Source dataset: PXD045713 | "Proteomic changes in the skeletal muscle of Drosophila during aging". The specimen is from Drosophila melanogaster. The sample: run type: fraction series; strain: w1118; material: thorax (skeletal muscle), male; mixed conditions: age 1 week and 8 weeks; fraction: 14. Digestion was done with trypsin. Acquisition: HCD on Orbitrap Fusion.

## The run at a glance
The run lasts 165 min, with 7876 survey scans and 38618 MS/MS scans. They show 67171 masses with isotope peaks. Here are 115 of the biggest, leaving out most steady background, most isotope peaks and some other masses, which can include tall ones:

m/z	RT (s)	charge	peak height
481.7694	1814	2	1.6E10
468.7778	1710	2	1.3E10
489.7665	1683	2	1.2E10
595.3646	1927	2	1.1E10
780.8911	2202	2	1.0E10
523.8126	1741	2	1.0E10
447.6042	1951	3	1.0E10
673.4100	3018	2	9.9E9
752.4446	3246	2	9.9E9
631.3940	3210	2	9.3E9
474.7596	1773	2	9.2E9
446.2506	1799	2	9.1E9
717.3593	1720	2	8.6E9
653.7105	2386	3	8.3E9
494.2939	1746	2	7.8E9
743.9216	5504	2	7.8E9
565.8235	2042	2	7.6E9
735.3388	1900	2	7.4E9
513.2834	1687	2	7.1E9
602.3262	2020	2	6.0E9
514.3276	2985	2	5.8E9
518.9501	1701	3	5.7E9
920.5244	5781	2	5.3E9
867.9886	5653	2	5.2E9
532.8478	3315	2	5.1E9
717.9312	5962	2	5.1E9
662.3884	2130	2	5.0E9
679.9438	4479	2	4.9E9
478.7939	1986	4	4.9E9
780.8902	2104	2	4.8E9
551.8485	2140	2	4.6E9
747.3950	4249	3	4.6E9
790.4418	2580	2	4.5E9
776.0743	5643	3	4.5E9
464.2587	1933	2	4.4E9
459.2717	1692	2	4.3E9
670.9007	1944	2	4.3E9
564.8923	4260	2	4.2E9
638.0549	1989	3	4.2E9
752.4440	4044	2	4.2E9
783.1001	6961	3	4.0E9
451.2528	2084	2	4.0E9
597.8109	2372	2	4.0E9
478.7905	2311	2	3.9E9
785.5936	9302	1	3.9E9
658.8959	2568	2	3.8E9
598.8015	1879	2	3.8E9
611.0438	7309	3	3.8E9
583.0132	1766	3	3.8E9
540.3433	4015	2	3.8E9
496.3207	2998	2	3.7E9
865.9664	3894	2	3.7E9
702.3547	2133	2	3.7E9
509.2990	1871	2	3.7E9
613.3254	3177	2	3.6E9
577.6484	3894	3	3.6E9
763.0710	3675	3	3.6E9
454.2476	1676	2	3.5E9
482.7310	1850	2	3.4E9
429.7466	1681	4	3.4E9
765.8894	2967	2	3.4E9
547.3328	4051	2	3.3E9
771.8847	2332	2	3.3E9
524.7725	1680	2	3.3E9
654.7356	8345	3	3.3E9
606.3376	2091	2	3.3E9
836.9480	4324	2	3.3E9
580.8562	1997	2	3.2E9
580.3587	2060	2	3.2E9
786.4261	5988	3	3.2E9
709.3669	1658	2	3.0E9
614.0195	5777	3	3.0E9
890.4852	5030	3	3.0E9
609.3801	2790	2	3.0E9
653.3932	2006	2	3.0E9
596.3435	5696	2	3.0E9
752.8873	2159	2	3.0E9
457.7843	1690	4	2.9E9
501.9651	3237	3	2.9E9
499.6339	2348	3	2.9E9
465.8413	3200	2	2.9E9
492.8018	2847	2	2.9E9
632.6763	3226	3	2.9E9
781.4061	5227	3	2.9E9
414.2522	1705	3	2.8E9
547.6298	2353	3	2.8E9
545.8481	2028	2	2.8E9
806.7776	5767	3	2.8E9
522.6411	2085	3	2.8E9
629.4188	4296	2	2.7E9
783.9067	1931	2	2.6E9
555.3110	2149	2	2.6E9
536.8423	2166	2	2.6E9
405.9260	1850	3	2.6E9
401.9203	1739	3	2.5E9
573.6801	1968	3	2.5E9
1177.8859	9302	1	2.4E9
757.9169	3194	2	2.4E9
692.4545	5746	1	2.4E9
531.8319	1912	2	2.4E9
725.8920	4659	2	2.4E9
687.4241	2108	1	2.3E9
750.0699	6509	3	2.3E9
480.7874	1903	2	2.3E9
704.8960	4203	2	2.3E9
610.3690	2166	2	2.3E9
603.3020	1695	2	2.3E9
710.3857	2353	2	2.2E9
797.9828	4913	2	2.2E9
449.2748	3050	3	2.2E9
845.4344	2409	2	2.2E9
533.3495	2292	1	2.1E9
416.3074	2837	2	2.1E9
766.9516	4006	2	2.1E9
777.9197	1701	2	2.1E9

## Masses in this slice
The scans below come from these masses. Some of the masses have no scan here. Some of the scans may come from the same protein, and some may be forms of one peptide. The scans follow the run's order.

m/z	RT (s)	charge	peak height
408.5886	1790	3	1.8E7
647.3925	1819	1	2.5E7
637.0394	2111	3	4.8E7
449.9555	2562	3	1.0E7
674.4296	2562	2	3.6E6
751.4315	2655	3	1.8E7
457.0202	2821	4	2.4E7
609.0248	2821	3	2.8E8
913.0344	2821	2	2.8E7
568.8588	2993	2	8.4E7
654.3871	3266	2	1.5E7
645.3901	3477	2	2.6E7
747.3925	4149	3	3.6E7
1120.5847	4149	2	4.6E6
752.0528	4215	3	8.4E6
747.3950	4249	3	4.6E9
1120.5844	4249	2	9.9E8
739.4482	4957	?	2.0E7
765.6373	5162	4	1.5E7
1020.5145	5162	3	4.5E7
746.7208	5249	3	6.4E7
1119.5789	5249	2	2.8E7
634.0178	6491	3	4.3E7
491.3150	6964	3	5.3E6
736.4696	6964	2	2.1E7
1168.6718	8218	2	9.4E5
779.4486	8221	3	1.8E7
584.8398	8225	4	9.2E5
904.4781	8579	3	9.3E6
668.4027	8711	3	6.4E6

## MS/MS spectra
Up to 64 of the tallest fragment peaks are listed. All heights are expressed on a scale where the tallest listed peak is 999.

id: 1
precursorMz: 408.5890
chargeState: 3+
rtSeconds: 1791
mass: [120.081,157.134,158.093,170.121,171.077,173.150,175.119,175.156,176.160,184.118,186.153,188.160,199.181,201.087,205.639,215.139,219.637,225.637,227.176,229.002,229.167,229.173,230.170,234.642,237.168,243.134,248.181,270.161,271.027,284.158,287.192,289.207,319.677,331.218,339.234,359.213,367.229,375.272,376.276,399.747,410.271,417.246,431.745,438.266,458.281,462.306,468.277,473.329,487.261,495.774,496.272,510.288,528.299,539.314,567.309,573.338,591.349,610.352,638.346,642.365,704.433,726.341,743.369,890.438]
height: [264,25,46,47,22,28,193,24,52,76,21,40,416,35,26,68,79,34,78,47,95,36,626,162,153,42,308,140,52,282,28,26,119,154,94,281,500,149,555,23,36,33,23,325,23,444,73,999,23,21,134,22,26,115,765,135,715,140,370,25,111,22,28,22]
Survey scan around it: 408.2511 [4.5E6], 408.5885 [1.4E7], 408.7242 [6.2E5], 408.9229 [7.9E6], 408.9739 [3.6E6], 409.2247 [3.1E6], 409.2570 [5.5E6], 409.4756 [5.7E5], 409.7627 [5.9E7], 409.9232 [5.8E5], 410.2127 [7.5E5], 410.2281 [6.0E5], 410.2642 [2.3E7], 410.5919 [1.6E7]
Peak assignments:
ion	m/z
y1 +K[TMT6plex]	376.276
y2 +P	473.329
y2++	237.168
b1 +[TMT6plex]-H	367.229
b1++	184.118
b2 +A	438.266
b2++	219.637
b3 +E	567.309
b3++	284.158
b4 +A	638.346
b4++	319.677
a1	339.234
a2	410.271
a3	539.314
a4	610.352
int(AE)	201.087
whole tag	230.170
Peptide matches:
#1 [TMT6plex]-HAEAIPK[TMT6plex]	almost certain
Protein: LP07472p (SKI3, Q6NNB2)

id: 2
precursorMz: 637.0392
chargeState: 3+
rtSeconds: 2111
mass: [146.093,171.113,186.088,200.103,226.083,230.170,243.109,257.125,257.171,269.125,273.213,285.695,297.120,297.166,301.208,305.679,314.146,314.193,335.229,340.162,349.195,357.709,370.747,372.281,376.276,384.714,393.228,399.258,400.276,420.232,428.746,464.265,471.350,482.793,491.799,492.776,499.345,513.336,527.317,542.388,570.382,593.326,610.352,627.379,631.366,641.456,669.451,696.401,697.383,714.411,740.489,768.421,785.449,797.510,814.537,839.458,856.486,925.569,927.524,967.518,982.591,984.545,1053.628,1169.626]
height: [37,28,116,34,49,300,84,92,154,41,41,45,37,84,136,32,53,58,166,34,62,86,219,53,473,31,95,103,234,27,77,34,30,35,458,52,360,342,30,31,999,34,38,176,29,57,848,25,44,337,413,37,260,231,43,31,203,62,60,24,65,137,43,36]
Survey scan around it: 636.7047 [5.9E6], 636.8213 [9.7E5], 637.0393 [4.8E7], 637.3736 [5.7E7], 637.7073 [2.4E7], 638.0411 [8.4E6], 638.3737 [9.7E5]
Peak assignments:
ion	m/z
y1 +K[TMT6plex]	376.276
y2 +H	513.336
y2++	257.171
y3 +N	627.379
y3++	314.193
y4 +S	714.411
y4++	357.709
y5 +A	785.449
y5++	393.228
y6 +A	856.486
y6++	428.746
y7 +A	927.524
y7++	464.265
y8 +G	984.545
y8++	492.776
y10 +GQ	1169.626
b1 +[TMT6plex]-A	301.208
b2 +V	400.276
b3 +V	499.345
b4 +A	570.382
b5 +V	669.451
b6 +A	740.489
b7 +G	797.510
b8 +Q	925.569
b9 +G	982.591
b10 +A	1053.628
y3-NH3	610.352
y3-NH3++	305.679
y4-H2O	696.401
y4-NH3	697.383
y4-NH3++	349.195
y5-NH3	768.421
y5-NH3++	384.714
y6-NH3	839.458
y6-NH3++	420.232
y8-NH3	967.518
a1	273.213
a2	372.281
a3	471.350
a4	542.388
a5	641.456
parent-NH3+++	631.366
int(VA)	171.113
int(GQ)	186.088
int(GAA)	200.103
int(GQG)	243.109
int(AGQ)	257.125
int(AGQG)	314.146
whole tag	230.170
Peptide matches:
#1 [TMT6plex]-AVVAVAGQGAAASNHK[TMT6plex]	almost certain
Protein: AT02348p (UQCR-C2, Q9VV75)

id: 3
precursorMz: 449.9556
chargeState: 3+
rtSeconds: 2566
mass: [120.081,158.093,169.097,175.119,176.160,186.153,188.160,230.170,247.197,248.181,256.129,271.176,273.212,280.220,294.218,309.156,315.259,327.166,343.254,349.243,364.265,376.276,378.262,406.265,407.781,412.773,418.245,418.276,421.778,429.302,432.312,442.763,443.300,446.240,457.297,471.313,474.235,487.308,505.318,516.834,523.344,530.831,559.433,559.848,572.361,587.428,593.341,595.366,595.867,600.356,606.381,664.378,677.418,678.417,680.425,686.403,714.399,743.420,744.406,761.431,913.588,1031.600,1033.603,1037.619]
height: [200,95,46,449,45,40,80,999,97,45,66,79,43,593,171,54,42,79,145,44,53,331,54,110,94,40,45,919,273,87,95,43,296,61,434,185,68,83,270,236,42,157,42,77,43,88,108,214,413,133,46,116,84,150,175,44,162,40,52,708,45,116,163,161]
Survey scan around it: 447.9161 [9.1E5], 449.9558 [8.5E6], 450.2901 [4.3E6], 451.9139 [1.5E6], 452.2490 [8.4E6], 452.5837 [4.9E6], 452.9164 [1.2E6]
Peak assignments:
ion	m/z
y1 +R	175.119
y5	593.341
y6 +A	664.378
y7 +P	761.431
b1 +[TMT6plex]-K[TMT6plex]	587.428
b1++	294.218
b3++ +PA	378.262
b4++ +S	421.778
b5 +A	913.588
b5++	457.297
b6++ +F	530.831
y1-NH3	158.093
y2-NH3	271.176
y3-NH3	418.245
y7-H2O	743.420
y7-NH3	744.406
b4-H2O++	412.773
a1	559.433
int(PAS)	256.129
int(PASA)	327.166
int(PASAF)	474.235
imm. F	120.081
whole tag	230.170
Peptide matches:
#1 [TMT6plex]-K[TMT6plex]PASAFLR	almost certain
Protein: Mitochondrial transcription factor A, isoform B (TFAM, Q86BR8)

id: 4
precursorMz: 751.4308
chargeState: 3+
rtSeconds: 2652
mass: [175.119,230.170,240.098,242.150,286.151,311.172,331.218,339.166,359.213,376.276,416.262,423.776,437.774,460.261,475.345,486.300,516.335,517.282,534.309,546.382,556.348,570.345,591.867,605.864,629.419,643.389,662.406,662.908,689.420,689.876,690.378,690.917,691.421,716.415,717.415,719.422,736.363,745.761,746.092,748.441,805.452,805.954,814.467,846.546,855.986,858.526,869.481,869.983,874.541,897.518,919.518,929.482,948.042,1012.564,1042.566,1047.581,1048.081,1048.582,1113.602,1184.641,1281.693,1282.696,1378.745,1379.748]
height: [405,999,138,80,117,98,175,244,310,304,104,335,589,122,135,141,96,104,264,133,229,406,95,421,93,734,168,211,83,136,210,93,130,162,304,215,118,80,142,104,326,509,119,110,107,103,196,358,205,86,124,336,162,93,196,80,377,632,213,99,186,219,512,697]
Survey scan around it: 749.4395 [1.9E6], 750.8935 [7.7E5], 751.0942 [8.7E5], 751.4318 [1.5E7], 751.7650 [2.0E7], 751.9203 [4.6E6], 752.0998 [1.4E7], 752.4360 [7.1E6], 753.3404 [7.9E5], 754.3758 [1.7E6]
Peak assignments:
ion	m/z
y1 +R	175.119
y3 +LQ	416.262
y5 +QV	643.389
y8 +GND	929.482
y9 +L	1042.566
y10 +A	1113.602
y11 +A	1184.641
y12 +P	1281.693
y13 +P	1378.745
y13++	689.876
b1 +[TMT6plex]-E	359.213
b2 +T	460.261
b3 +G	517.282
b4 +K[TMT6plex]	874.541
b4++	437.774
b5++ +P	486.300
b7++ +PA	570.345
b8++ +A	605.864
b9++ +L	662.406
b10++ +G	690.917
b12++ +ND	805.452
b13++ +Q	869.481
y2-NH3	286.151
a1	331.218
a4	846.546
parent-NH3+++	745.761
int(LQ)	242.150
int(TGK[TMT6plex])	516.335
whole tag	230.170
b9++ 13C	662.908
y13++ 13C	690.378
b10++ 13C	691.421
parent-NH3+++ 13C	746.092
b12++ 13C	805.954
b13++ 13C	869.983
y12 13C	1282.696
y13 13C	1379.748
Peptide matches:
#1 [TMT6plex]-ETGK[TMT6plex]PPAALGNDQVLQR	almost certain
Protein: Phospholipid-transporting ATPase (ATP8A, B7YZF8)

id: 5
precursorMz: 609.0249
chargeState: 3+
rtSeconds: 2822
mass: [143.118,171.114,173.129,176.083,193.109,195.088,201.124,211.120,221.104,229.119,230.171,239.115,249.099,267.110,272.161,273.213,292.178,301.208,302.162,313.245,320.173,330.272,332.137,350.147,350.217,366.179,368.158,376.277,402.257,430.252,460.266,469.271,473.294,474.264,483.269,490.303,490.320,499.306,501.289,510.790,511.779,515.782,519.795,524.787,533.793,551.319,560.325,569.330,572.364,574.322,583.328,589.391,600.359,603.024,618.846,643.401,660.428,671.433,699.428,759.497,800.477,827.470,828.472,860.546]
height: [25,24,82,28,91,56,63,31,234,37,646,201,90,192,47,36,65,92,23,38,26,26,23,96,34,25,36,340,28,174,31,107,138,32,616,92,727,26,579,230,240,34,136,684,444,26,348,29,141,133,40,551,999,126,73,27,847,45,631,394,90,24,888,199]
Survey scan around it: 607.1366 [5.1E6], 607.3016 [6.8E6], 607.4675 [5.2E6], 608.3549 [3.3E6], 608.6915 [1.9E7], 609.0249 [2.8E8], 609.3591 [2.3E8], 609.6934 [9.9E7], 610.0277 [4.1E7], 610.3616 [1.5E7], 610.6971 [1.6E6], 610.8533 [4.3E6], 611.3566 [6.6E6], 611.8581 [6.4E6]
Peak assignments:
ion	m/z
y1 +K[TMT6plex]	376.277
y2 +N	490.320
y3 +V	589.391
y4 +A	660.428
y5 +V	759.497
y6 +T	860.546
y7++ +H	499.306
b1 +[TMT6plex]-A	301.208
b2 +E	430.252
b3 +A	501.289
b4 +V	600.359
b5 +V	699.428
b6 +E	828.472
b7++ +H	483.269
b8++ +T	533.793
b9++ +V	583.328
b10++ +A	618.846
y3-NH3	572.364
y4-NH3	643.401
y7-H2O++	490.303
b7-H2O++	474.264
b8-H2O++	524.787
b9-H2O++	574.322
a1	273.213
a2	402.257
a3	473.294
a5	671.433
a6	800.477
parent-H2O+++	603.024
int(AV-CO)	143.118
int(AV)	171.114
int(TV-CO)	173.129
int(TV)	201.124
int(HT-CO)	211.120
int(HT-H2O)	221.104
int(VE)	229.119
int(HT)	239.115
int(EH-H2O)	249.099
int(EH)	267.110
int(TVA)	272.161
int(EHT-H2O)	350.147
int(VEH)	366.179
int(EHT)	368.158
whole tag	230.171
Peptide matches:
#1 [TMT6plex]-AEAVVEHTVAVNK[TMT6plex]	almost certain
Protein: Protein kinase C (Pkc98E, P13678)

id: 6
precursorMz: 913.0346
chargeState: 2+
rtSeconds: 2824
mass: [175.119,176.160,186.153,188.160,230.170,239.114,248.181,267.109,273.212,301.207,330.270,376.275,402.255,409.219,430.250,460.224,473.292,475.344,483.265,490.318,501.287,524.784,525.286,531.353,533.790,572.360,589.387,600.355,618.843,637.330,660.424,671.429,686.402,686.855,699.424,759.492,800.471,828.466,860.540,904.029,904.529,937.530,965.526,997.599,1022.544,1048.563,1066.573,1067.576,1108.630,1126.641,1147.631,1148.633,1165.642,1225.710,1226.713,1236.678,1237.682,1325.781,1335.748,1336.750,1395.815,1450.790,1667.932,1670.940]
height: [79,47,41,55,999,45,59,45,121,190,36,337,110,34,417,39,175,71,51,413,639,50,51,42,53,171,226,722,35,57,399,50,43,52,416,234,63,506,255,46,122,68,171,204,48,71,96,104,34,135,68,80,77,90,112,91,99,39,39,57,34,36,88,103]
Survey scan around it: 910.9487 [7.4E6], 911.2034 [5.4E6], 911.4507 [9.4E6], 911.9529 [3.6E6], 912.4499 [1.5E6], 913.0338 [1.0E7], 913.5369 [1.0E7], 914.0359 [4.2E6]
Same neutral mass as scan 5, at another charge and at about the same time. The peaks in common include that scan's b8++, b10++, y1, y2, y3, y4, y5 and y6.
Peak assignments:
ion	m/z
y1 +K[TMT6plex]	376.275
y2 +N	490.318
y3 +V	589.387
y4 +A	660.424
y5 +V	759.492
y6 +T	860.540
y7 +H	997.599
y8 +E	1126.641
y9 +V	1225.710
y11 +AV	1395.815
b1 +[TMT6plex]-A	301.207
b2 +E	430.250
b3 +A	501.287
b4 +V	600.355
b5 +V	699.424
b6 +E	828.466
b7 +H	965.526
b7++	483.265
b8 +T	1066.573
b8++	533.790
b9 +V	1165.642
b10 +A	1236.678
b10++	618.843
b11 +V	1335.748
y3-NH3	572.360
y8-H2O	1108.630
b8-H2O	1048.563
b8-H2O++	524.784
b9-H2O	1147.631
a1	273.212
a2	402.255
a3	473.292
a5	671.429
a6	800.471
a7	937.530
parent-H2O++	904.029
int(HT)	239.114
int(EH)	267.109
int(HTVA)	409.219
whole tag	230.170
b8-H2O++ 13C	525.286
b8 13C	1067.576
b9-H2O 13C	1148.633
y9 13C	1226.713
b10 13C	1237.682
b11 13C	1336.750
Peptide matches:
#1 [TMT6plex]-AEAVVEHTVAVNK[TMT6plex]	almost certain
Protein: Protein kinase C (Pkc98E, P13678)

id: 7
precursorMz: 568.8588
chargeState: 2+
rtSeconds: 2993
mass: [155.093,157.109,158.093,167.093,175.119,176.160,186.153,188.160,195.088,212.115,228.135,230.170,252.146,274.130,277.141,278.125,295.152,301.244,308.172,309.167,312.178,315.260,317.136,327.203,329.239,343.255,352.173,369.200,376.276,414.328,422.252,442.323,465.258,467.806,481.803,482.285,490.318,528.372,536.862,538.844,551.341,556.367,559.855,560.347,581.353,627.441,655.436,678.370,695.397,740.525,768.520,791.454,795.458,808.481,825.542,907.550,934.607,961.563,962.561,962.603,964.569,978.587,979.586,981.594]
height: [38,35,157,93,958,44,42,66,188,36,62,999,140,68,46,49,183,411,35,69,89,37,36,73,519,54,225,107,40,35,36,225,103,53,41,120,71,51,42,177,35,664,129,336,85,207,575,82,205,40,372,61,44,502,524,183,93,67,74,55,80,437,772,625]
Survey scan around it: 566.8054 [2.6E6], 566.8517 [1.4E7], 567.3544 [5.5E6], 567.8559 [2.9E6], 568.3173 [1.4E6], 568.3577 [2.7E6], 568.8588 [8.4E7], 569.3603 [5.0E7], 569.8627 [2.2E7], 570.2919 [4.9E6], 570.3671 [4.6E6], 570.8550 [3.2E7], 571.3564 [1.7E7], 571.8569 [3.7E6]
Peak assignments:
ion	m/z
y1 +R	175.119
y2 +H	312.178
y3 +G	369.200
y4 +L	482.285
y5 +V	581.353
y6 +N	695.397
y7 +L	808.481
b1 +[TMT6plex]-V	329.239
b2 +L	442.323
b3 +N	556.367
b4 +V	655.436
b5 +L	768.520
b6 +G	825.542
b7 +H	962.603
b7++	481.803
y1-H2O	157.109
y1-NH3	158.093
y2-NH3	295.152
y3-NH3	352.173
y4-NH3	465.258
y6-NH3	678.370
y7-NH3	791.454
a1	301.244
a2	414.328
a3	528.372
a4	627.441
a5	740.525
a7	934.607
parent-H2O++	559.855
parent-NH3++	560.347
int(GH-CO)	167.093
int(GH)	195.088
int(LN)	228.135
int(LGH)	308.172
int(LNV)	327.203
whole tag	230.170
Peptide matches:
#1 [TMT6plex]-VLNVLGHR	almost certain
Protein: Calpain-A (CalpA, Q11002)

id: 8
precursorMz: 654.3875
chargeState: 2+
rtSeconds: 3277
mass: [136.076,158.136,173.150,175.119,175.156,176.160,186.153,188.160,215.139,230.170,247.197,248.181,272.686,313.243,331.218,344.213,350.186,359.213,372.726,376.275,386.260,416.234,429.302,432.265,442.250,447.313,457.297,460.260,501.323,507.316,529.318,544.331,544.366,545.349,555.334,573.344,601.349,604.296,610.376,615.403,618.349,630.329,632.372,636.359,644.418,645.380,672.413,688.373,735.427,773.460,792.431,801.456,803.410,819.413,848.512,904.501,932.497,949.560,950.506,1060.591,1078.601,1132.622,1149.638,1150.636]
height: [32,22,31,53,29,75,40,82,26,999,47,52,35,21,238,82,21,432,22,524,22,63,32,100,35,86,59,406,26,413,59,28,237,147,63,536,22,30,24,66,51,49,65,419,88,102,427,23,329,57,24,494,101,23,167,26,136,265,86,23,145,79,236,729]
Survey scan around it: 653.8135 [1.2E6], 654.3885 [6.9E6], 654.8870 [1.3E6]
Peak assignments:
ion	m/z
y1 +K[TMT6plex]	376.275
y2 +M	507.316
y3 +E	636.359
y4 +V	735.427
y5 +L	848.512
y6 +T	949.560
b1 +[TMT6plex]-E	359.213
b2 +T	460.260
b3 +L	573.344
b4 +V	672.413
b5 +E	801.456
b6 +M	932.497
y3-H2O	618.349
b2-H2O	442.250
b3-H2O	555.334
a1	331.218
a2	432.265
a3	545.349
a4	644.418
a5	773.460
a6	904.501
parent-H2O++	645.380
int(TL)	215.139
whole tag	230.170
Peptide matches:
#1 [TMT6plex]-ETLVEMK[TMT6plex]	almost certain
Protein: Heat shock protein cognate 20 (Hsc20, A8JNT7)

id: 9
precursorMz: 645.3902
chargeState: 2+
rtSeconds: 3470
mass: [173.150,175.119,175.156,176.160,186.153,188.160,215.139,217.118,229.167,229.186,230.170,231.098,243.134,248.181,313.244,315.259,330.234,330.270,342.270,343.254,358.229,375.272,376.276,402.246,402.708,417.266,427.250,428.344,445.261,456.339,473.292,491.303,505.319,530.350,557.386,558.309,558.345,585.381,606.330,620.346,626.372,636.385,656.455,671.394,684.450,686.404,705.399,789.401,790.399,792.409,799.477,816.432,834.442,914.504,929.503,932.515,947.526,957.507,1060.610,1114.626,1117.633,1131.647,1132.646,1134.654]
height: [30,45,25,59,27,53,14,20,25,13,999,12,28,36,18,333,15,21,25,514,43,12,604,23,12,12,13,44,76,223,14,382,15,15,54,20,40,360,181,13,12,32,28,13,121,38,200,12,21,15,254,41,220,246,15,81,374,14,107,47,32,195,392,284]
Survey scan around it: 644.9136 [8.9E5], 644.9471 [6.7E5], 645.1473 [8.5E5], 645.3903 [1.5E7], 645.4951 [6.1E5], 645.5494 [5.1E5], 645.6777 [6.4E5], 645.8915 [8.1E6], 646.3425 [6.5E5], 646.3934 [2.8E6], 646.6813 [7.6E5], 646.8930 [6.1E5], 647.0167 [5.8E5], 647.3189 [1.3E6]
Peak assignments:
ion	m/z
y1 +K[TMT6plex]	376.276
y2 +D	491.303
y3 +D	606.330
y4 +V	705.399
y5 +E	834.442
y6 +I	947.526
b1 +[TMT6plex]-I	343.254
b2 +I	456.339
b3 +E	585.381
b4 +V	684.450
b5 +D	799.477
b6 +D	914.504
y2-H2O	473.292
y5-H2O	816.432
a1	315.259
a2	428.344
a3	557.386
a4	656.455
parent-H2O++	636.385
int(IE-CO)	215.139
int(IE)	243.134
whole tag	230.170
Peptide matches:
#1 [TMT6plex]-IIEVDDK[TMT6plex]	almost certain
Protein: Ras-related protein Rab-14 (Rab14, Q86BK8)

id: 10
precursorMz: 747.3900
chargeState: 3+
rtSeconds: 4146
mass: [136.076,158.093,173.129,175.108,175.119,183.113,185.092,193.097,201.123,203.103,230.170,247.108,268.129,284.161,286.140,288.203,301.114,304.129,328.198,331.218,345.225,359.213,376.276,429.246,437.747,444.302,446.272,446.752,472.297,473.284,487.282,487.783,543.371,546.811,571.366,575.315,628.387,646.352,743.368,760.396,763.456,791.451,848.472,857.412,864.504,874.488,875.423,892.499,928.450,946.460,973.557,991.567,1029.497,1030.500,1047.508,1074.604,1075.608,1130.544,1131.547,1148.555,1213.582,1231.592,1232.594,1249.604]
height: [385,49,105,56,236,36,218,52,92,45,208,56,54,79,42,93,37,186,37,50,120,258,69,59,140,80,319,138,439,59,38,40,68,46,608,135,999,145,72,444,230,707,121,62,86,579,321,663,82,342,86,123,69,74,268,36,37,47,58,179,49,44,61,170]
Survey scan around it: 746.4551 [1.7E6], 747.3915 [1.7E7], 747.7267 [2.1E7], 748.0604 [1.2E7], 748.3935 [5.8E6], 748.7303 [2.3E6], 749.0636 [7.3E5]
Peak assignments:
ion	m/z
y1 +R	175.119
y2 +L	288.203
y3 +G	345.225
y4 +T	446.272
y5 +E	575.315
y6 +A	646.352
y7 +N	760.396
y8 +D	875.423
y9 +A	946.460
y10 +T	1047.508
y11 +T	1148.555
y12 +T	1249.604
b1 +[TMT6plex]-E	359.213
b2 +L	472.297
b3 +V	571.366
b4 +G	628.387
b5 +Y	791.451
b6 +T	892.499
b7 +V	991.567
y1-NH3	158.093
y3-NH3	328.198
y4-NH3	429.246
y7-NH3	743.368
y8-H2O	857.412
y9-H2O	928.450
y10-H2O	1029.497
y11-H2O	1130.544
y12-H2O	1231.592
b6-H2O	874.488
b7-H2O	973.557
b8-H2O	1074.604
a1	331.218
a2	444.302
a3	543.371
a5	763.456
a6	864.504
int(TV-CO)	173.129
int(TT-CO)	175.108
int(TV-H2O)	183.113
int(TT-H2O)	185.092
int(TV)	201.123
int(TT)	203.103
int(ADN)	301.114
imm. Y	136.076
whole tag	230.170
y10-H2O 13C	1030.500
b8-H2O 13C	1075.608
y11-H2O 13C	1131.547
y12-H2O 13C	1232.594
Peptide matches:
#1 [TMT6plex]-ELVGYTVTTTADNAETGLR	almost certain
Protein: AT02348p (UQCR-C2, Q9VV75)

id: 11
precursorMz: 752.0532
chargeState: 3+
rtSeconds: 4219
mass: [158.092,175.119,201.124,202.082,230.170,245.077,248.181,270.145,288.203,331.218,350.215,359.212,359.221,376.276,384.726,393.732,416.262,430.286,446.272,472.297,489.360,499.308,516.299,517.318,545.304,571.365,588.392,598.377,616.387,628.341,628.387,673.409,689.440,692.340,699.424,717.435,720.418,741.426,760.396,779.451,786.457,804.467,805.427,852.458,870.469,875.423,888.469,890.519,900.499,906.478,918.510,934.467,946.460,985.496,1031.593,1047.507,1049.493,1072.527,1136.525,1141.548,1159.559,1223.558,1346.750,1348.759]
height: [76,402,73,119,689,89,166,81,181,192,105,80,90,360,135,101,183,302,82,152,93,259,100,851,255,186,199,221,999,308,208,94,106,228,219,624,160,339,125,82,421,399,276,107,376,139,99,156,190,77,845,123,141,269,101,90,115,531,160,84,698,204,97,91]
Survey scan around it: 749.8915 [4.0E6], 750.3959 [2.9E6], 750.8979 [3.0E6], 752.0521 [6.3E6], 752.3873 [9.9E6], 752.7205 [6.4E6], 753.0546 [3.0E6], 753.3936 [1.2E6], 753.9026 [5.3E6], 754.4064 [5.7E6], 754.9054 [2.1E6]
Peak assignments:
ion	m/z
y1 +R	175.119
y2 +L	288.203
y3 +Q	416.262
y4 +E	545.304
y5 +M[Oxidation]	692.340
y6 +L	805.427
y7 +E	934.467
y8 +D	1049.493
y9 +S	1136.525
y10 +S	1223.558
b1 +[TMT6plex]-T	331.218
b2 +V	430.286
b3 +S	517.318
b4 +V	616.387
b5 +T	717.435
b6 +S	804.467
b7 +N	918.510
b8 +L	1031.593
y1-NH3	158.092
y5-CH4SO	628.341
y6-CH4SO	741.426
y7-CH4SO	870.469
y8-CH4SO	985.496
y9-CH4SO	1072.527
y10-CH4SO	1159.559
b3-H2O	499.308
b4-H2O	598.377
b5-H2O	699.424
b6-H2O	786.457
b7-H2O	900.499
a4	588.392
a5	689.440
a7	890.519
int(VT)	201.124
int(SN)	202.082
int(DE)	245.077
whole tag	230.170
Peptide matches:
#1 [TMT6plex]-TVSVTSNLSSDELM[Oxidation]EQLR	almost certain
Protein: Copper transport protein ATOX1 (Atox1, M9PD88)

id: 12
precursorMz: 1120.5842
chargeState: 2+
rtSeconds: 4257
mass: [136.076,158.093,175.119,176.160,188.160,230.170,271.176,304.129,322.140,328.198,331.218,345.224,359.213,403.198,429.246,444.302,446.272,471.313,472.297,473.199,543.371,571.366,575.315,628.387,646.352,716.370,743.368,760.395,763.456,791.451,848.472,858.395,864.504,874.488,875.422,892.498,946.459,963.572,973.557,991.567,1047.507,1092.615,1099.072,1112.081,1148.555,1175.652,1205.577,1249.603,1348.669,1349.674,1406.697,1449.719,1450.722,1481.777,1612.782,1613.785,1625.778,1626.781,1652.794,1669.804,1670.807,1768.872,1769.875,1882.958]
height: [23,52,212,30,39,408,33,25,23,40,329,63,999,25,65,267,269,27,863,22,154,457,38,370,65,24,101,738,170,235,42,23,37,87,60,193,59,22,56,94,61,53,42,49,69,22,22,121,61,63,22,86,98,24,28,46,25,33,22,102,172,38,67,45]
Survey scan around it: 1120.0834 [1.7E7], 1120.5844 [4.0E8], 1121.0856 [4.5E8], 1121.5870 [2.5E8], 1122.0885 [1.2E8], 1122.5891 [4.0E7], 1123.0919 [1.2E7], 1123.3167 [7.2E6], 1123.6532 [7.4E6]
The same neutral mass as scan 10, in a different charge state, but 2 min later. The peaks in common include that scan's y5, y6, y7, y8, y9, y10, y11 and y12.
Peak assignments:
ion	m/z
y1 +R	175.119
y3 +GL	345.224
y4 +T	446.272
y5 +E	575.315
y6 +A	646.352
y7 +N	760.395
y8 +D	875.422
y9 +A	946.459
y10 +T	1047.507
y11 +T	1148.555
y12 +T	1249.603
y13 +V	1348.669
y14 +T	1449.719
y15 +Y	1612.782
y16 +G	1669.804
y17 +V	1768.872
b1 +[TMT6plex]-E	359.213
b2 +L	472.297
b3 +V	571.366
b4 +G	628.387
b5 +Y	791.451
b6 +T	892.498
b7 +V	991.567
b8 +T	1092.615
y1-NH3	158.093
y2-NH3	271.176
y3-NH3	328.198
y4-NH3	429.246
y7-NH3	743.368
y8-NH3	858.395
b6-H2O	874.488
b7-H2O	973.557
b9-H2O	1175.652
a1	331.218
a2	444.302
a3	543.371
a5	763.456
a6	864.504
a7	963.572
parent-NH3++	1112.081
int(GYT-H2O)	304.129
int(GYT)	322.140
imm. Y	136.076
whole tag	230.170
y13 13C	1349.674
y14 13C	1450.722
y15 13C	1613.785
y16 13C	1670.807
y17 13C	1769.875
Peptide matches:
#1 [TMT6plex]-ELVGYTVTTTADNAETGLR	almost certain
Protein: AT02348p (UQCR-C2, Q9VV75)

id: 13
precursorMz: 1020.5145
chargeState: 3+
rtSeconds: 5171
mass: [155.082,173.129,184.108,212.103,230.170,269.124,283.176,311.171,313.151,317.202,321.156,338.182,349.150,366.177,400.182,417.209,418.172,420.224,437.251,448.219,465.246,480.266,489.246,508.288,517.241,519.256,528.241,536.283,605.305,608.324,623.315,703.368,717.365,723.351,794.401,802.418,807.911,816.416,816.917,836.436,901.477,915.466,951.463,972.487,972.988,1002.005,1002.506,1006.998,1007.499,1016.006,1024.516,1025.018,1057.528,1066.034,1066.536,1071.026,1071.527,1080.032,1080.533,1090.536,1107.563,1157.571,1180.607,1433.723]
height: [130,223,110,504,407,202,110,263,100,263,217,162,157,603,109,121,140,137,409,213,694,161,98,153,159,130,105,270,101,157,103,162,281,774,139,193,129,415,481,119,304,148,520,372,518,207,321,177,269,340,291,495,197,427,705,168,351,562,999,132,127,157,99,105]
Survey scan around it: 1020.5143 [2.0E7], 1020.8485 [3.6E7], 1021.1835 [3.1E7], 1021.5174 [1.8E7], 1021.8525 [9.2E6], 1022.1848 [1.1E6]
Peak assignments:
ion	m/z
y9	901.477
b1 +[TMT6plex]-S	317.202
b2 +Y	480.266
b3 +Q	608.324
b4 +D	723.351
b5 +I	836.436
b6 +D	951.463
b7 +R	1107.563
b10 +PTQ	1433.723
b10++	717.365
b12++ +PT	816.416
b14++ +PT	915.466
b15++ +N	972.487
b16++ +S	1016.006
b17++ +Q	1080.032
b7-NH3	1090.536
b16-H2O++	1006.998
b16-NH3++	1007.499
b17-H2O++	1071.026
b17-NH3++	1071.527
int(GPN)	269.124
int(PNV)	311.171
int(PTN)	313.151
int(PGPN)	366.177
int(PTNS)	400.182
int(PGPNV)	465.246
int(PTNSQ)	528.241
int(PGPNVA)	536.283
whole tag	230.170
b12++ 13C	816.917
b15++ 13C	972.988
b17++ 13C	1080.533
Peptide matches:
#1 [TMT6plex]-SYQDIDRPTQPTPTNSQPGPNVASIF	almost certain
Protein: FI19011p1 (Dmel\CG32638, Q8IR72)

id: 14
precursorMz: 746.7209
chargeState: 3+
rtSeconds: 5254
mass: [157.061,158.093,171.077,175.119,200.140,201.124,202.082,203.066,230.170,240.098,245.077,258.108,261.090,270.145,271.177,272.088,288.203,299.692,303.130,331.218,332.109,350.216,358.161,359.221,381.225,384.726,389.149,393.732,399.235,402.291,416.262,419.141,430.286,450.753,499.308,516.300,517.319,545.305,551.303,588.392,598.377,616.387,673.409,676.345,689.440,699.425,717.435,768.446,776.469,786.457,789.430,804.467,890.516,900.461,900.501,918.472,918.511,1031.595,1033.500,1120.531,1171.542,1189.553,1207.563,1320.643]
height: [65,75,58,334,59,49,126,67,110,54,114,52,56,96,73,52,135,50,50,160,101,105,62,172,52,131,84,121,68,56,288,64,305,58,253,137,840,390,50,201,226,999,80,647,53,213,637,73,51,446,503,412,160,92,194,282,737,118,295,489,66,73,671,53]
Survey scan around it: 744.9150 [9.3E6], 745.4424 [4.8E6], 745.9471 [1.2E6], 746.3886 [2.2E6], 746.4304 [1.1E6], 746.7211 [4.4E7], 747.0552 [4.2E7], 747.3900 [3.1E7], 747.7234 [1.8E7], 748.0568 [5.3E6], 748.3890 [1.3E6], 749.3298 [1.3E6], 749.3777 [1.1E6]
Compared with scan 11, this peptide measures about 16.00 Da lighter. The peaks in common include that scan's b5, b6, b7, b8, y1, y2, y3 and y4. Moved by the same mass: scan 11's y5 to 676.345, y6 to 789.430, y7 to 918.472, y8 to 1033.500, y9 to 1120.531.
Peak assignments:
ion	m/z
y1 +R	175.119
y2 +L	288.203
y3 +Q	416.262
y4 +E	545.305
y5 +M	676.345
y6 +L	789.430
y7 +E	918.472
y8 +D	1033.500
y9 +S	1120.531
y10 +S	1207.563
y11 +L	1320.643
b1 +[TMT6plex]-T	331.218
b2 +V	430.286
b3 +S	517.319
b4 +V	616.387
b5 +T	717.435
b6 +S	804.467
b7 +N	918.511
b8 +L	1031.595
y1-NH3	158.093
y2-NH3	271.177
y3-NH3	399.235
y7-H2O	900.461
y10-H2O	1189.553
b3-H2O	499.308
b4-H2O	598.377
b5-H2O	699.425
b6-H2O	786.457
b7-H2O	900.501
a2	402.291
a4	588.392
a5	689.440
a6	776.469
a7	890.516
int(VT)	201.124
int(SN)	202.082
int(SD)	203.066
int(EQ-H2O)	240.098
int(DE)	245.077
int(EQ)	258.108
int(ME)	261.090
int(TSN)	303.130
int(SDE)	332.109
int(DEL)	358.161
int(MEQ)	389.149
int(SSDE)	419.141
whole tag	230.170
Peptide matches:
#1 [TMT6plex]-TVSVTSNLSSDELMEQLR	almost certain
Protein: Copper transport protein ATOX1 (Atox1, M9PD88)

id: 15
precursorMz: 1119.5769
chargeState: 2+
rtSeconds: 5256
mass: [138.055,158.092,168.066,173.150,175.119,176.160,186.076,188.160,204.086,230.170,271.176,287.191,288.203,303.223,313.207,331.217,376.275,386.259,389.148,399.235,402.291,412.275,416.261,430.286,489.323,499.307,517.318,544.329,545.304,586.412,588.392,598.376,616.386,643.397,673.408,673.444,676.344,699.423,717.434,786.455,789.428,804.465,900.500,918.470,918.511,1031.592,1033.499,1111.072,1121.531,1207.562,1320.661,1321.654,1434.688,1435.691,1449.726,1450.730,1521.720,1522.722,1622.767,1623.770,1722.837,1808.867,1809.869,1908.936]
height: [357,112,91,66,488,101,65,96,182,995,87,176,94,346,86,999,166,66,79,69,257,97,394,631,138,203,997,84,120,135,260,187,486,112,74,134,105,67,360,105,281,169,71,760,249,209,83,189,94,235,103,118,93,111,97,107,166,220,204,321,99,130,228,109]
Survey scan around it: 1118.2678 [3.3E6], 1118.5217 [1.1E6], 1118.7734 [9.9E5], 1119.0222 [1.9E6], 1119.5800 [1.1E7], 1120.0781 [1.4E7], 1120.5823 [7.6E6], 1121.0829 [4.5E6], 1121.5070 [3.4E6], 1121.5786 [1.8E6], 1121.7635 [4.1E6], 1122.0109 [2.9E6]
Same neutral mass as scan 14, at another charge and at about the same time. Recurring here: scan 14's y2, y3, y4, y5, y6, y7, y8 and y10.
Peak assignments:
ion	m/z
y1 +R	175.119
y2 +L	288.203
y3 +Q	416.261
y4 +E	545.304
y5 +M	676.344
y6 +L	789.428
y7 +E	918.470
y8 +D	1033.499
y10 +SS	1207.562
y12 +NL	1434.688
y13 +S	1521.720
y14 +T	1622.767
y16 +SV	1808.867
b1 +[TMT6plex]-T	331.217
b2 +V	430.286
b3 +S	517.318
b4 +V	616.386
b5 +T	717.434
b6 +S	804.465
b7 +N	918.511
b8 +L	1031.592
b12	1449.726
y1-NH3	158.092
y2-NH3	271.176
y3-NH3	399.235
b2-H2O	412.275
b3-H2O	499.307
b4-H2O	598.376
b5-H2O	699.423
b6-H2O	786.455
b7-H2O	900.500
a1	303.223
a2	402.291
a3	489.323
a4	588.392
parent-NH3++	1111.072
int(MEQ)	389.148
whole tag	230.170
y12 13C	1435.691
b12 13C	1450.730
y13 13C	1522.722
y14 13C	1623.770
y16 13C	1809.869
Peptide matches:
#1 [TMT6plex]-TVSVTSNLSSDELMEQLR	almost certain
Protein: Copper transport protein ATOX1 (Atox1, M9PD88)

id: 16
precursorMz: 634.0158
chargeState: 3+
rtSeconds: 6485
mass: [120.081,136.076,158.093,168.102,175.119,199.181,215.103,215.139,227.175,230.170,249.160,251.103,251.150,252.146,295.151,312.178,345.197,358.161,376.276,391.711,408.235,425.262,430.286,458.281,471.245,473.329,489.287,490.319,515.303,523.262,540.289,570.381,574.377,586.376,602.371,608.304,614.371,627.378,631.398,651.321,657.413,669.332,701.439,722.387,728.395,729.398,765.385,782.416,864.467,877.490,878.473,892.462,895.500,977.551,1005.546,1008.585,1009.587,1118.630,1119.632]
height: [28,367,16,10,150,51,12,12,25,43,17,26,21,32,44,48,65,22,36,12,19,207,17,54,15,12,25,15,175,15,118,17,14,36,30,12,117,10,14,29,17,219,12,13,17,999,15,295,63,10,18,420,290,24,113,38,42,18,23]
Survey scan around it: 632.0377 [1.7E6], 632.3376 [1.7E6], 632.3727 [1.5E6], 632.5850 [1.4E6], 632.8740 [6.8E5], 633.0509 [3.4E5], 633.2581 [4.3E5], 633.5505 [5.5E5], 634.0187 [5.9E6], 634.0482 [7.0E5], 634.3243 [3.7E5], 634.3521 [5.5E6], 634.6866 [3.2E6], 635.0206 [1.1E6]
Peak assignments:
ion	m/z
y1 +R	175.119
y2 +H	312.178
y3 +L	425.262
y4 +D	540.289
y5 +E	669.332
y6 +L	782.416
y6++	391.711
y7 +L	895.500
y8 +I	1008.585
b1 +[TMT6plex]-D	345.197
b2 +L	458.281
b3 +G	515.303
b4 +V	614.371
b5 +D	729.398
b6 +Y	892.462
b7 +I	1005.546
b8 +L	1118.630
y1-NH3	158.093
y2-NH3	295.151
y3-NH3	408.235
y4-NH3	523.262
y5-H2O	651.321
y6-NH3	765.385
y7-H2O	877.490
y7-NH3	878.473
a2	430.286
a4	586.376
a6	864.467
a7	977.551
int(IL-CO)	199.181
int(VD)	215.103
int(IL)	227.175
int(LH)	251.150
int(LED)	358.161
int(LLED)	471.245
imm. Y	136.076
whole tag	230.170
y8 13C	1009.587
b8 13C	1119.632
Peptide matches:
#1 [TMT6plex]-DLGVDYILLEDLHR	almost certain
Protein: IP12379p (Q29QT8)

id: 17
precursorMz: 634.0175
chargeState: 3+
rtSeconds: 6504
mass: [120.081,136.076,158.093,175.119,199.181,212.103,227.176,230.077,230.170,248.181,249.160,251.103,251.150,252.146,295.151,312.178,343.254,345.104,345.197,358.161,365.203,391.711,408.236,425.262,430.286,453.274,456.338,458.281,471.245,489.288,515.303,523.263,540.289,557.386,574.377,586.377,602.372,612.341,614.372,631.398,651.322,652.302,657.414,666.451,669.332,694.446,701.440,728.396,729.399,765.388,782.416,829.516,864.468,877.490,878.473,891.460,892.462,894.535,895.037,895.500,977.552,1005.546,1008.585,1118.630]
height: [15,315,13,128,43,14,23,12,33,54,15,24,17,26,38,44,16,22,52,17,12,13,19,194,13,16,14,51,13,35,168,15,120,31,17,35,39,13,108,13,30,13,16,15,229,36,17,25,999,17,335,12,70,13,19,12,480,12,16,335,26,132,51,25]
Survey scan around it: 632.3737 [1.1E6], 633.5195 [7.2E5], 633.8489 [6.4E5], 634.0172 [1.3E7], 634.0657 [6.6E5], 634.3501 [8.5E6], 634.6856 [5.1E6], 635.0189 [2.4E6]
The same precursor as scan 16 and at about the same time. Shared peaks include that scan's y2, y3, y4, y5, y6, y6++, y7 and y8.
Peak assignments:
ion	m/z
y1 +R	175.119
y2 +H	312.178
y3 +L	425.262
y4 +D	540.289
y5 +E	669.332
y6 +L	782.416
y6++	391.711
y7 +L	895.500
y8 +I	1008.585
b1 +[TMT6plex]-D	345.197
b2 +L	458.281
b3 +G	515.303
b4 +V	614.372
b5 +D	729.399
b6 +Y	892.462
b7 +I	1005.546
b8 +L	1118.630
y1-NH3	158.093
y2-NH3	295.151
y3-NH3	408.236
y4-NH3	523.263
y5-H2O	651.322
y5-NH3	652.302
y6-NH3	765.388
y7-H2O	877.490
y7-NH3	878.473
a2	430.286
a4	586.377
a6	864.468
a7	977.552
int(IL-CO)	199.181
int(IL)	227.176
int(LH)	251.150
int(LED)	358.161
int(LLED)	471.245
imm. Y	136.076
whole tag	230.170
Peptide matches:
#1 [TMT6plex]-DLGVDYILLEDLHR	almost certain
Protein: IP12379p (Q29QT8)

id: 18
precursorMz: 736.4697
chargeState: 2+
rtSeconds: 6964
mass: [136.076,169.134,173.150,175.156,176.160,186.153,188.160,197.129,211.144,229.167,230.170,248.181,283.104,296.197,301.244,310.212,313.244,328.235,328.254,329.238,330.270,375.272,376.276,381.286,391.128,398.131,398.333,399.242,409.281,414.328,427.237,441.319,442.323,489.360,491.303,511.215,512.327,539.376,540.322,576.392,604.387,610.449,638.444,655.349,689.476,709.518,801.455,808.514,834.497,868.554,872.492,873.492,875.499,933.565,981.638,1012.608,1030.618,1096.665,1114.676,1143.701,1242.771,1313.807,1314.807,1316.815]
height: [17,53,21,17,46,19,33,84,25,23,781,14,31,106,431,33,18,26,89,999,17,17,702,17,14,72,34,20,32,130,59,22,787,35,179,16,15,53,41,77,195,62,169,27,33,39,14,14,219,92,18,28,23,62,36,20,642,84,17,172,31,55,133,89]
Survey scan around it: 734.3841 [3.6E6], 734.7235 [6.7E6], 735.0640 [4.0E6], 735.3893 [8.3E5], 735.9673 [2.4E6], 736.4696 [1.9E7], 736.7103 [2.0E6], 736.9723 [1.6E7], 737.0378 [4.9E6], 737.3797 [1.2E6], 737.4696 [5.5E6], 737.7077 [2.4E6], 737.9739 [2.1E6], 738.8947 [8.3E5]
Peak assignments:
ion	m/z
y1 +K[TMT6plex]	376.276
y2 +D	491.303
y3 +L	604.387
y5 +VM	834.497
y6 +V	933.565
y7 +P	1030.618
y8 +L	1143.701
b1 +[TMT6plex]-V	329.238
b2 +L	442.323
b3 +P	539.376
b4 +V	638.444
b6 +VM	868.554
b7 +L	981.638
b8 +D	1096.665
y7-H2O	1012.608
a1	301.244
a2	414.328
a4	610.449
int(PV-CO)	169.134
int(PV)	197.129
int(LP)	211.144
int(PVV)	296.197
int(LPV)	310.212
int(LPVV)	409.281
int(PVVM)	427.237
int(PVVML)	540.322
int(PVVMLD)	655.349
whole tag	230.170
Peptide matches:
#1 [TMT6plex]-VLPVVMLDK[TMT6plex]	almost certain
Protein: IP12379p (Q29QT8)

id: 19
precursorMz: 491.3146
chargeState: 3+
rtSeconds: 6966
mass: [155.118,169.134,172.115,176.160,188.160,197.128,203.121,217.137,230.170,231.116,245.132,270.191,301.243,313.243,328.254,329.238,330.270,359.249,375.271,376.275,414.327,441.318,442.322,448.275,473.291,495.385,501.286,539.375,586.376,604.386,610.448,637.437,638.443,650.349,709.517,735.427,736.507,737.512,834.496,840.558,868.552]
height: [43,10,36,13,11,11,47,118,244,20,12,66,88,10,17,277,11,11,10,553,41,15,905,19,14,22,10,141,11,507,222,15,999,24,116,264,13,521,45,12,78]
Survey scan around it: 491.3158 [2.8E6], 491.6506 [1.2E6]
Same neutral mass as scan 18, in a different charge state and at about the same time. Shared peaks include scan 18's b1, b2, b3, b4, b6, y1, y3 and y5.
Peak assignments:
ion	m/z
y1 +K[TMT6plex]	376.275
y3 +LD	604.386
y4 +M	735.427
y5 +V	834.496
b1 +[TMT6plex]-V	329.238
b2 +L	442.322
b3 +P	539.375
b4 +V	638.443
b5 +V	737.512
b6 +M	868.552
y1-NH3	359.249
y2-H2O	473.291
y3-H2O	586.376
a1	301.243
a2	414.327
a4	610.448
a5	709.517
a6	840.558
int(PV-CO)	169.134
int(PV)	197.128
int(VM-CO)	203.121
int(ML-CO)	217.137
int(VM)	231.116
int(ML)	245.132
whole tag	230.170
Peptide matches:
#1 [TMT6plex]-VLPVVMLDK[TMT6plex]	almost certain
Protein: IP12379p (Q29QT8)

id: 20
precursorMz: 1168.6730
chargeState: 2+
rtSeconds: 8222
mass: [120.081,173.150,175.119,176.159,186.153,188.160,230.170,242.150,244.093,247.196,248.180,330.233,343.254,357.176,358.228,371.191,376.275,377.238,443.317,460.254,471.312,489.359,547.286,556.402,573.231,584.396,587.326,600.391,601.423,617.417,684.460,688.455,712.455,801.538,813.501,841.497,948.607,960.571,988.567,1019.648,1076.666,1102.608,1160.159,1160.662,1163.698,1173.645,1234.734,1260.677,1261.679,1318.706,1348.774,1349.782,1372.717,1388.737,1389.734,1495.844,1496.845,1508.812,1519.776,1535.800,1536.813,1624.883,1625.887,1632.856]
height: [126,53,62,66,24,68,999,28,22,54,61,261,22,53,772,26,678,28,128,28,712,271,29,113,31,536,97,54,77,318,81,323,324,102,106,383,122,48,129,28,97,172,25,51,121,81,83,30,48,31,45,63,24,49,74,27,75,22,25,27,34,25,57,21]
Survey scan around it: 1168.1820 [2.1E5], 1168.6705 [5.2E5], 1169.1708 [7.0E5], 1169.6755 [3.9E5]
Peak assignments:
ion	m/z
y1 +K[TMT6plex]	376.275
y2 +L	489.359
y3 +Q	617.417
y4 +A	688.455
y5 +L	801.538
y6 +F	948.607
y7 +A	1019.648
y8 +G	1076.666
y9 +S	1163.698
y10 +A	1234.734
y11 +N	1348.774
y12 +F	1495.844
y13 +E	1624.883
b1 +[TMT6plex]-Q	358.228
b2 +L	471.312
b3 +L	584.396
b4 +Q	712.455
b5 +E	841.497
b6 +F	988.567
b7 +N	1102.608
b8 +A	1173.645
b9 +S	1260.677
b11 +GA	1388.737
b12 +F	1535.800
y3-NH3	600.391
a1	330.233
a2	443.317
a3	556.402
a4	684.460
a5	813.501
a6	960.571
parent-NH3++	1160.159
int(LQ)	242.150
int(LQE)	371.191
int(FLAQ)	460.254
imm. F	120.081
whole tag	230.170
parent-NH3++ 13C	1160.662
y11 13C	1349.782
b11 13C	1389.734
b12 13C	1536.813
Peptide matches:
#1 [TMT6plex]-QLLQEFNASGAFLAQLK[TMT6plex]	almost certain
Protein: IP12379p (Q29QT8)

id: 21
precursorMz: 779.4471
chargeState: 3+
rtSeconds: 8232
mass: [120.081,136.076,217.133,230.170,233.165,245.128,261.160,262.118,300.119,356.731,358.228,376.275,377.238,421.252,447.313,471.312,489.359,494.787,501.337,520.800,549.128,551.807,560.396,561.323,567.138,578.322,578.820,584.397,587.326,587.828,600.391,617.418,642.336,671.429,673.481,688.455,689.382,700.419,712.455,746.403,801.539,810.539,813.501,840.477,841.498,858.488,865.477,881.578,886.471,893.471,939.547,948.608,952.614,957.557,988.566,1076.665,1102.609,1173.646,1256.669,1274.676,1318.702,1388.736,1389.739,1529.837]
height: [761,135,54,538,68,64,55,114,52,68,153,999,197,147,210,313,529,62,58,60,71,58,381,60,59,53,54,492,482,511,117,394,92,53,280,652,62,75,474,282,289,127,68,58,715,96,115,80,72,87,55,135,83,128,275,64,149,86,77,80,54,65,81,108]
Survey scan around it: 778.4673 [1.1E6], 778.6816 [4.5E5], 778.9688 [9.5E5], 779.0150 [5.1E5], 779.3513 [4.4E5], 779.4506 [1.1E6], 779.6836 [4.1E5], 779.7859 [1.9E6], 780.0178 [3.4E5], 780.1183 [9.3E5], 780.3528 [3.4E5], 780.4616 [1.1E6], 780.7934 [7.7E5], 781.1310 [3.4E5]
The same neutral mass as scan 20, in a different charge state and at about the same time. Shared peaks include scan 20's b11, y1, y2, y3, y4, y5, y6 and y8.
Peak assignments:
ion	m/z
y1 +K[TMT6plex]	376.275
y2 +L	489.359
y3 +Q	617.418
y4 +A	688.455
y5 +L	801.539
y6 +F	948.608
y8 +GA	1076.665
b1 +[TMT6plex]-Q	358.228
b2 +L	471.312
b3 +L	584.397
b4 +Q	712.455
b5 +E	841.498
b6 +F	988.566
b7 +N	1102.609
b8 +A	1173.646
b11 +SGA	1388.736
y3-NH3	600.391
y4-NH3	671.429
a5	813.501
int(FL-CO)	233.165
int(FL)	261.160
int(FN)	262.118
imm. F	120.081
whole tag	230.170
b11 13C	1389.739
Peptide matches:
#1 [TMT6plex]-QLLQEFNASGAFLAQLK[TMT6plex]	highly likely
Protein: IP12379p (Q29QT8)

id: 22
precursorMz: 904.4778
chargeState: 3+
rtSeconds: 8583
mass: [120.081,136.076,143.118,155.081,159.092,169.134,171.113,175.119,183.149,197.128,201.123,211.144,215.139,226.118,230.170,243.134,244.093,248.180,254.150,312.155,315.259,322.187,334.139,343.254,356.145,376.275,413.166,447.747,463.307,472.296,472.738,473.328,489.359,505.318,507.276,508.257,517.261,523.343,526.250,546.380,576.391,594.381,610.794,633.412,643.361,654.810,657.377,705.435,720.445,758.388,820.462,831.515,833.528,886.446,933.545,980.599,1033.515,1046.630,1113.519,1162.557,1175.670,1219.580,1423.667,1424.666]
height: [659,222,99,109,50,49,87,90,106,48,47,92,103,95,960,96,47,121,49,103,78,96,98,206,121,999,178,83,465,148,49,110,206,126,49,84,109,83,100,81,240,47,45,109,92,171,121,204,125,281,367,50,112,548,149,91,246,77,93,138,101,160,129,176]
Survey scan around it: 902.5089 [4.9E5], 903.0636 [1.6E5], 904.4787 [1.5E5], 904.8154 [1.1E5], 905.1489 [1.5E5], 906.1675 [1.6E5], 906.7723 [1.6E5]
Peak assignments:
ion	m/z
y1 +K[TMT6plex]	376.275
y2 +S	463.307
y3 +L	576.391
y4 +E	705.435
y5 +D	820.462
y6 +I	933.545
y7 +L	1046.630
y8 +E	1175.670
b1 +[TMT6plex]-L	343.254
b2 +E	472.296
b4 +GN	643.361
b5 +D	758.388
b6 +Q	886.446
b7 +F	1033.515
b8 +E	1162.557
b9 +G	1219.580
b11 +FG	1423.667
a1	315.259
int(GI-CO)	143.118
int(GI)	171.113
int(LS)	201.123
int(IE-CO)	215.139
int(IE)	243.134
int(DQ)	244.093
int(FEG)	334.139
imm. F	120.081
whole tag	230.170
b11 13C	1424.666
Peptide matches:
#1 [TMT6plex]-LEGNDQFEGFGIELIDELSK[TMT6plex]	almost certain
Protein: Grik, isoform C (Grik, A0A0B4KHJ0)

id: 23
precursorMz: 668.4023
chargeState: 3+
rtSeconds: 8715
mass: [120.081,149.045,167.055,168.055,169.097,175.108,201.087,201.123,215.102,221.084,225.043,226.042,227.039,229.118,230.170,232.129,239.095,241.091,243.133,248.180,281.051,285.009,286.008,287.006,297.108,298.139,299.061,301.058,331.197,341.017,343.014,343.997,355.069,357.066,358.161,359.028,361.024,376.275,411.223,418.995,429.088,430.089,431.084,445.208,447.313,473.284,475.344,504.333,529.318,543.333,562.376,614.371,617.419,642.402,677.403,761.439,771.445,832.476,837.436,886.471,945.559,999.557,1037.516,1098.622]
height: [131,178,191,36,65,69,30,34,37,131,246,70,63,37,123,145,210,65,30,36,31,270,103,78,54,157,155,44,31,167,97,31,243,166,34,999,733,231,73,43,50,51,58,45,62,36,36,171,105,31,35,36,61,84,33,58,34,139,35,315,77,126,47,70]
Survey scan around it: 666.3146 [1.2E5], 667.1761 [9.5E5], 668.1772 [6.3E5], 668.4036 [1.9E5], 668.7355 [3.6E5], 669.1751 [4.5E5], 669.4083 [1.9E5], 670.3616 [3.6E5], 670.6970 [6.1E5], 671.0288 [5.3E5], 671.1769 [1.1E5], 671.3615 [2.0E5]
Peak assignments:
ion	m/z
y1 +K[TMT6plex]	376.275
y2 +A	447.313
y3 +G	504.333
y4 +L	617.419
y7++ +EQA	473.284
b3 +[TMT6plex]-EAL	543.333
b4 +A	614.371
b5 +F	761.439
b6 +A	832.476
b7 +I	945.559
imm. F	120.081
whole tag	230.170
Peptide matches:
#1 [TMT6plex]-EALAFAILEQALGAK[TMT6plex]	highly likely
Protein: AT02348p (UQCR-C2, Q9VV75)

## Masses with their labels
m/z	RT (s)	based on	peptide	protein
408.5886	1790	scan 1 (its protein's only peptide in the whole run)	[TMT6plex]-HAEAIPK[TMT6plex]	SKI3 (rests on one peptide)
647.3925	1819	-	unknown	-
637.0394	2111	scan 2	[TMT6plex]-AVVAVAGQGAAASNHK[TMT6plex]	UQCR-C2
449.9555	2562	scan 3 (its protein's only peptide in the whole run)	[TMT6plex]-K[TMT6plex]PASAFLR	TFAM (rests on one peptide)
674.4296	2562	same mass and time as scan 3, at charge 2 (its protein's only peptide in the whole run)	[TMT6plex]-K[TMT6plex]PASAFLR	TFAM (rests on one peptide)
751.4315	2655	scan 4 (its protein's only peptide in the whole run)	[TMT6plex]-ETGK[TMT6plex]PPAALGNDQVLQR	ATP8A (rests on one peptide)
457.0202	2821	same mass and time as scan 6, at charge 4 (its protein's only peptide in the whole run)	[TMT6plex]-AEAVVEHTVAVNK[TMT6plex]	Pkc98E (rests on one peptide)
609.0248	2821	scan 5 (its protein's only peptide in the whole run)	[TMT6plex]-AEAVVEHTVAVNK[TMT6plex]	Pkc98E (rests on one peptide)
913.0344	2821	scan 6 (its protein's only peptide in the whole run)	[TMT6plex]-AEAVVEHTVAVNK[TMT6plex]	Pkc98E (rests on one peptide)
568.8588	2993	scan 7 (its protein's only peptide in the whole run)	[TMT6plex]-VLNVLGHR	CalpA (rests on one peptide)
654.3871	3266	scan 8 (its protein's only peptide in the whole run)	[TMT6plex]-ETLVEMK[TMT6plex]	Hsc20 (rests on one peptide)
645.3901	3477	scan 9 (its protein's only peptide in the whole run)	[TMT6plex]-IIEVDDK[TMT6plex]	Rab14 (rests on one peptide)
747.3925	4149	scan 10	[TMT6plex]-ELVGYTVTTTADNAETGLR	UQCR-C2
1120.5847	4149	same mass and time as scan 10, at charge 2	[TMT6plex]-ELVGYTVTTTADNAETGLR	UQCR-C2
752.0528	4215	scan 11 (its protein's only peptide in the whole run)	[TMT6plex]-TVSVTSNLSSDELM[Oxidation]EQLR	Atox1 (rests on one peptide)
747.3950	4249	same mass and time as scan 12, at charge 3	[TMT6plex]-ELVGYTVTTTADNAETGLR	UQCR-C2
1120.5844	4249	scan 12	[TMT6plex]-ELVGYTVTTTADNAETGLR	UQCR-C2
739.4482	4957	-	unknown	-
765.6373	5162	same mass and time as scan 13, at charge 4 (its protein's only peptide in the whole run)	[TMT6plex]-SYQDIDRPTQPTPTNSQPGPNVASIF	FI19011p1 (Q8IR72) (rests on one peptide)
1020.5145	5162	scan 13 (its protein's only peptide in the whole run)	[TMT6plex]-SYQDIDRPTQPTPTNSQPGPNVASIF	FI19011p1 (Q8IR72) (rests on one peptide)
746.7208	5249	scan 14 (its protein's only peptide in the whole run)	[TMT6plex]-TVSVTSNLSSDELMEQLR	Atox1 (rests on one peptide)
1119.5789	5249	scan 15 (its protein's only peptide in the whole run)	[TMT6plex]-TVSVTSNLSSDELMEQLR	Atox1 (rests on one peptide)
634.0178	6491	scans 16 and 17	[TMT6plex]-DLGVDYILLEDLHR	IP12379p (Q29QT8)
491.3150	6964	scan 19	[TMT6plex]-VLPVVMLDK[TMT6plex]	IP12379p (Q29QT8)
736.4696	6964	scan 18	[TMT6plex]-VLPVVMLDK[TMT6plex]	IP12379p (Q29QT8)
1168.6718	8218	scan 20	[TMT6plex]-QLLQEFNASGAFLAQLK[TMT6plex]	IP12379p (Q29QT8)
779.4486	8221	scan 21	[TMT6plex]-QLLQEFNASGAFLAQLK[TMT6plex]	IP12379p (Q29QT8)
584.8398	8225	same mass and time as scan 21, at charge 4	[TMT6plex]-QLLQEFNASGAFLAQLK[TMT6plex]	IP12379p (Q29QT8)
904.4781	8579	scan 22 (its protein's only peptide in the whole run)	[TMT6plex]-LEGNDQFEGFGIELIDELSK[TMT6plex]	Grik (rests on one peptide)
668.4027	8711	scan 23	[TMT6plex]-EALAFAILEQALGAK[TMT6plex]	UQCR-C2

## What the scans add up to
- Scans 2, 10, 12 and 23: 3 peptides of AT02348p (UQCR-C2, Q9VV75). These scans cover residues 111-129 and 256-286 of its 440 residues.
- Scans 16, 17, 18, 19, 20 and 21: 3 peptides of IP12379p (Q29QT8). These scans cover residues 138-151, 207-223 and 365-373 of its 419 residues.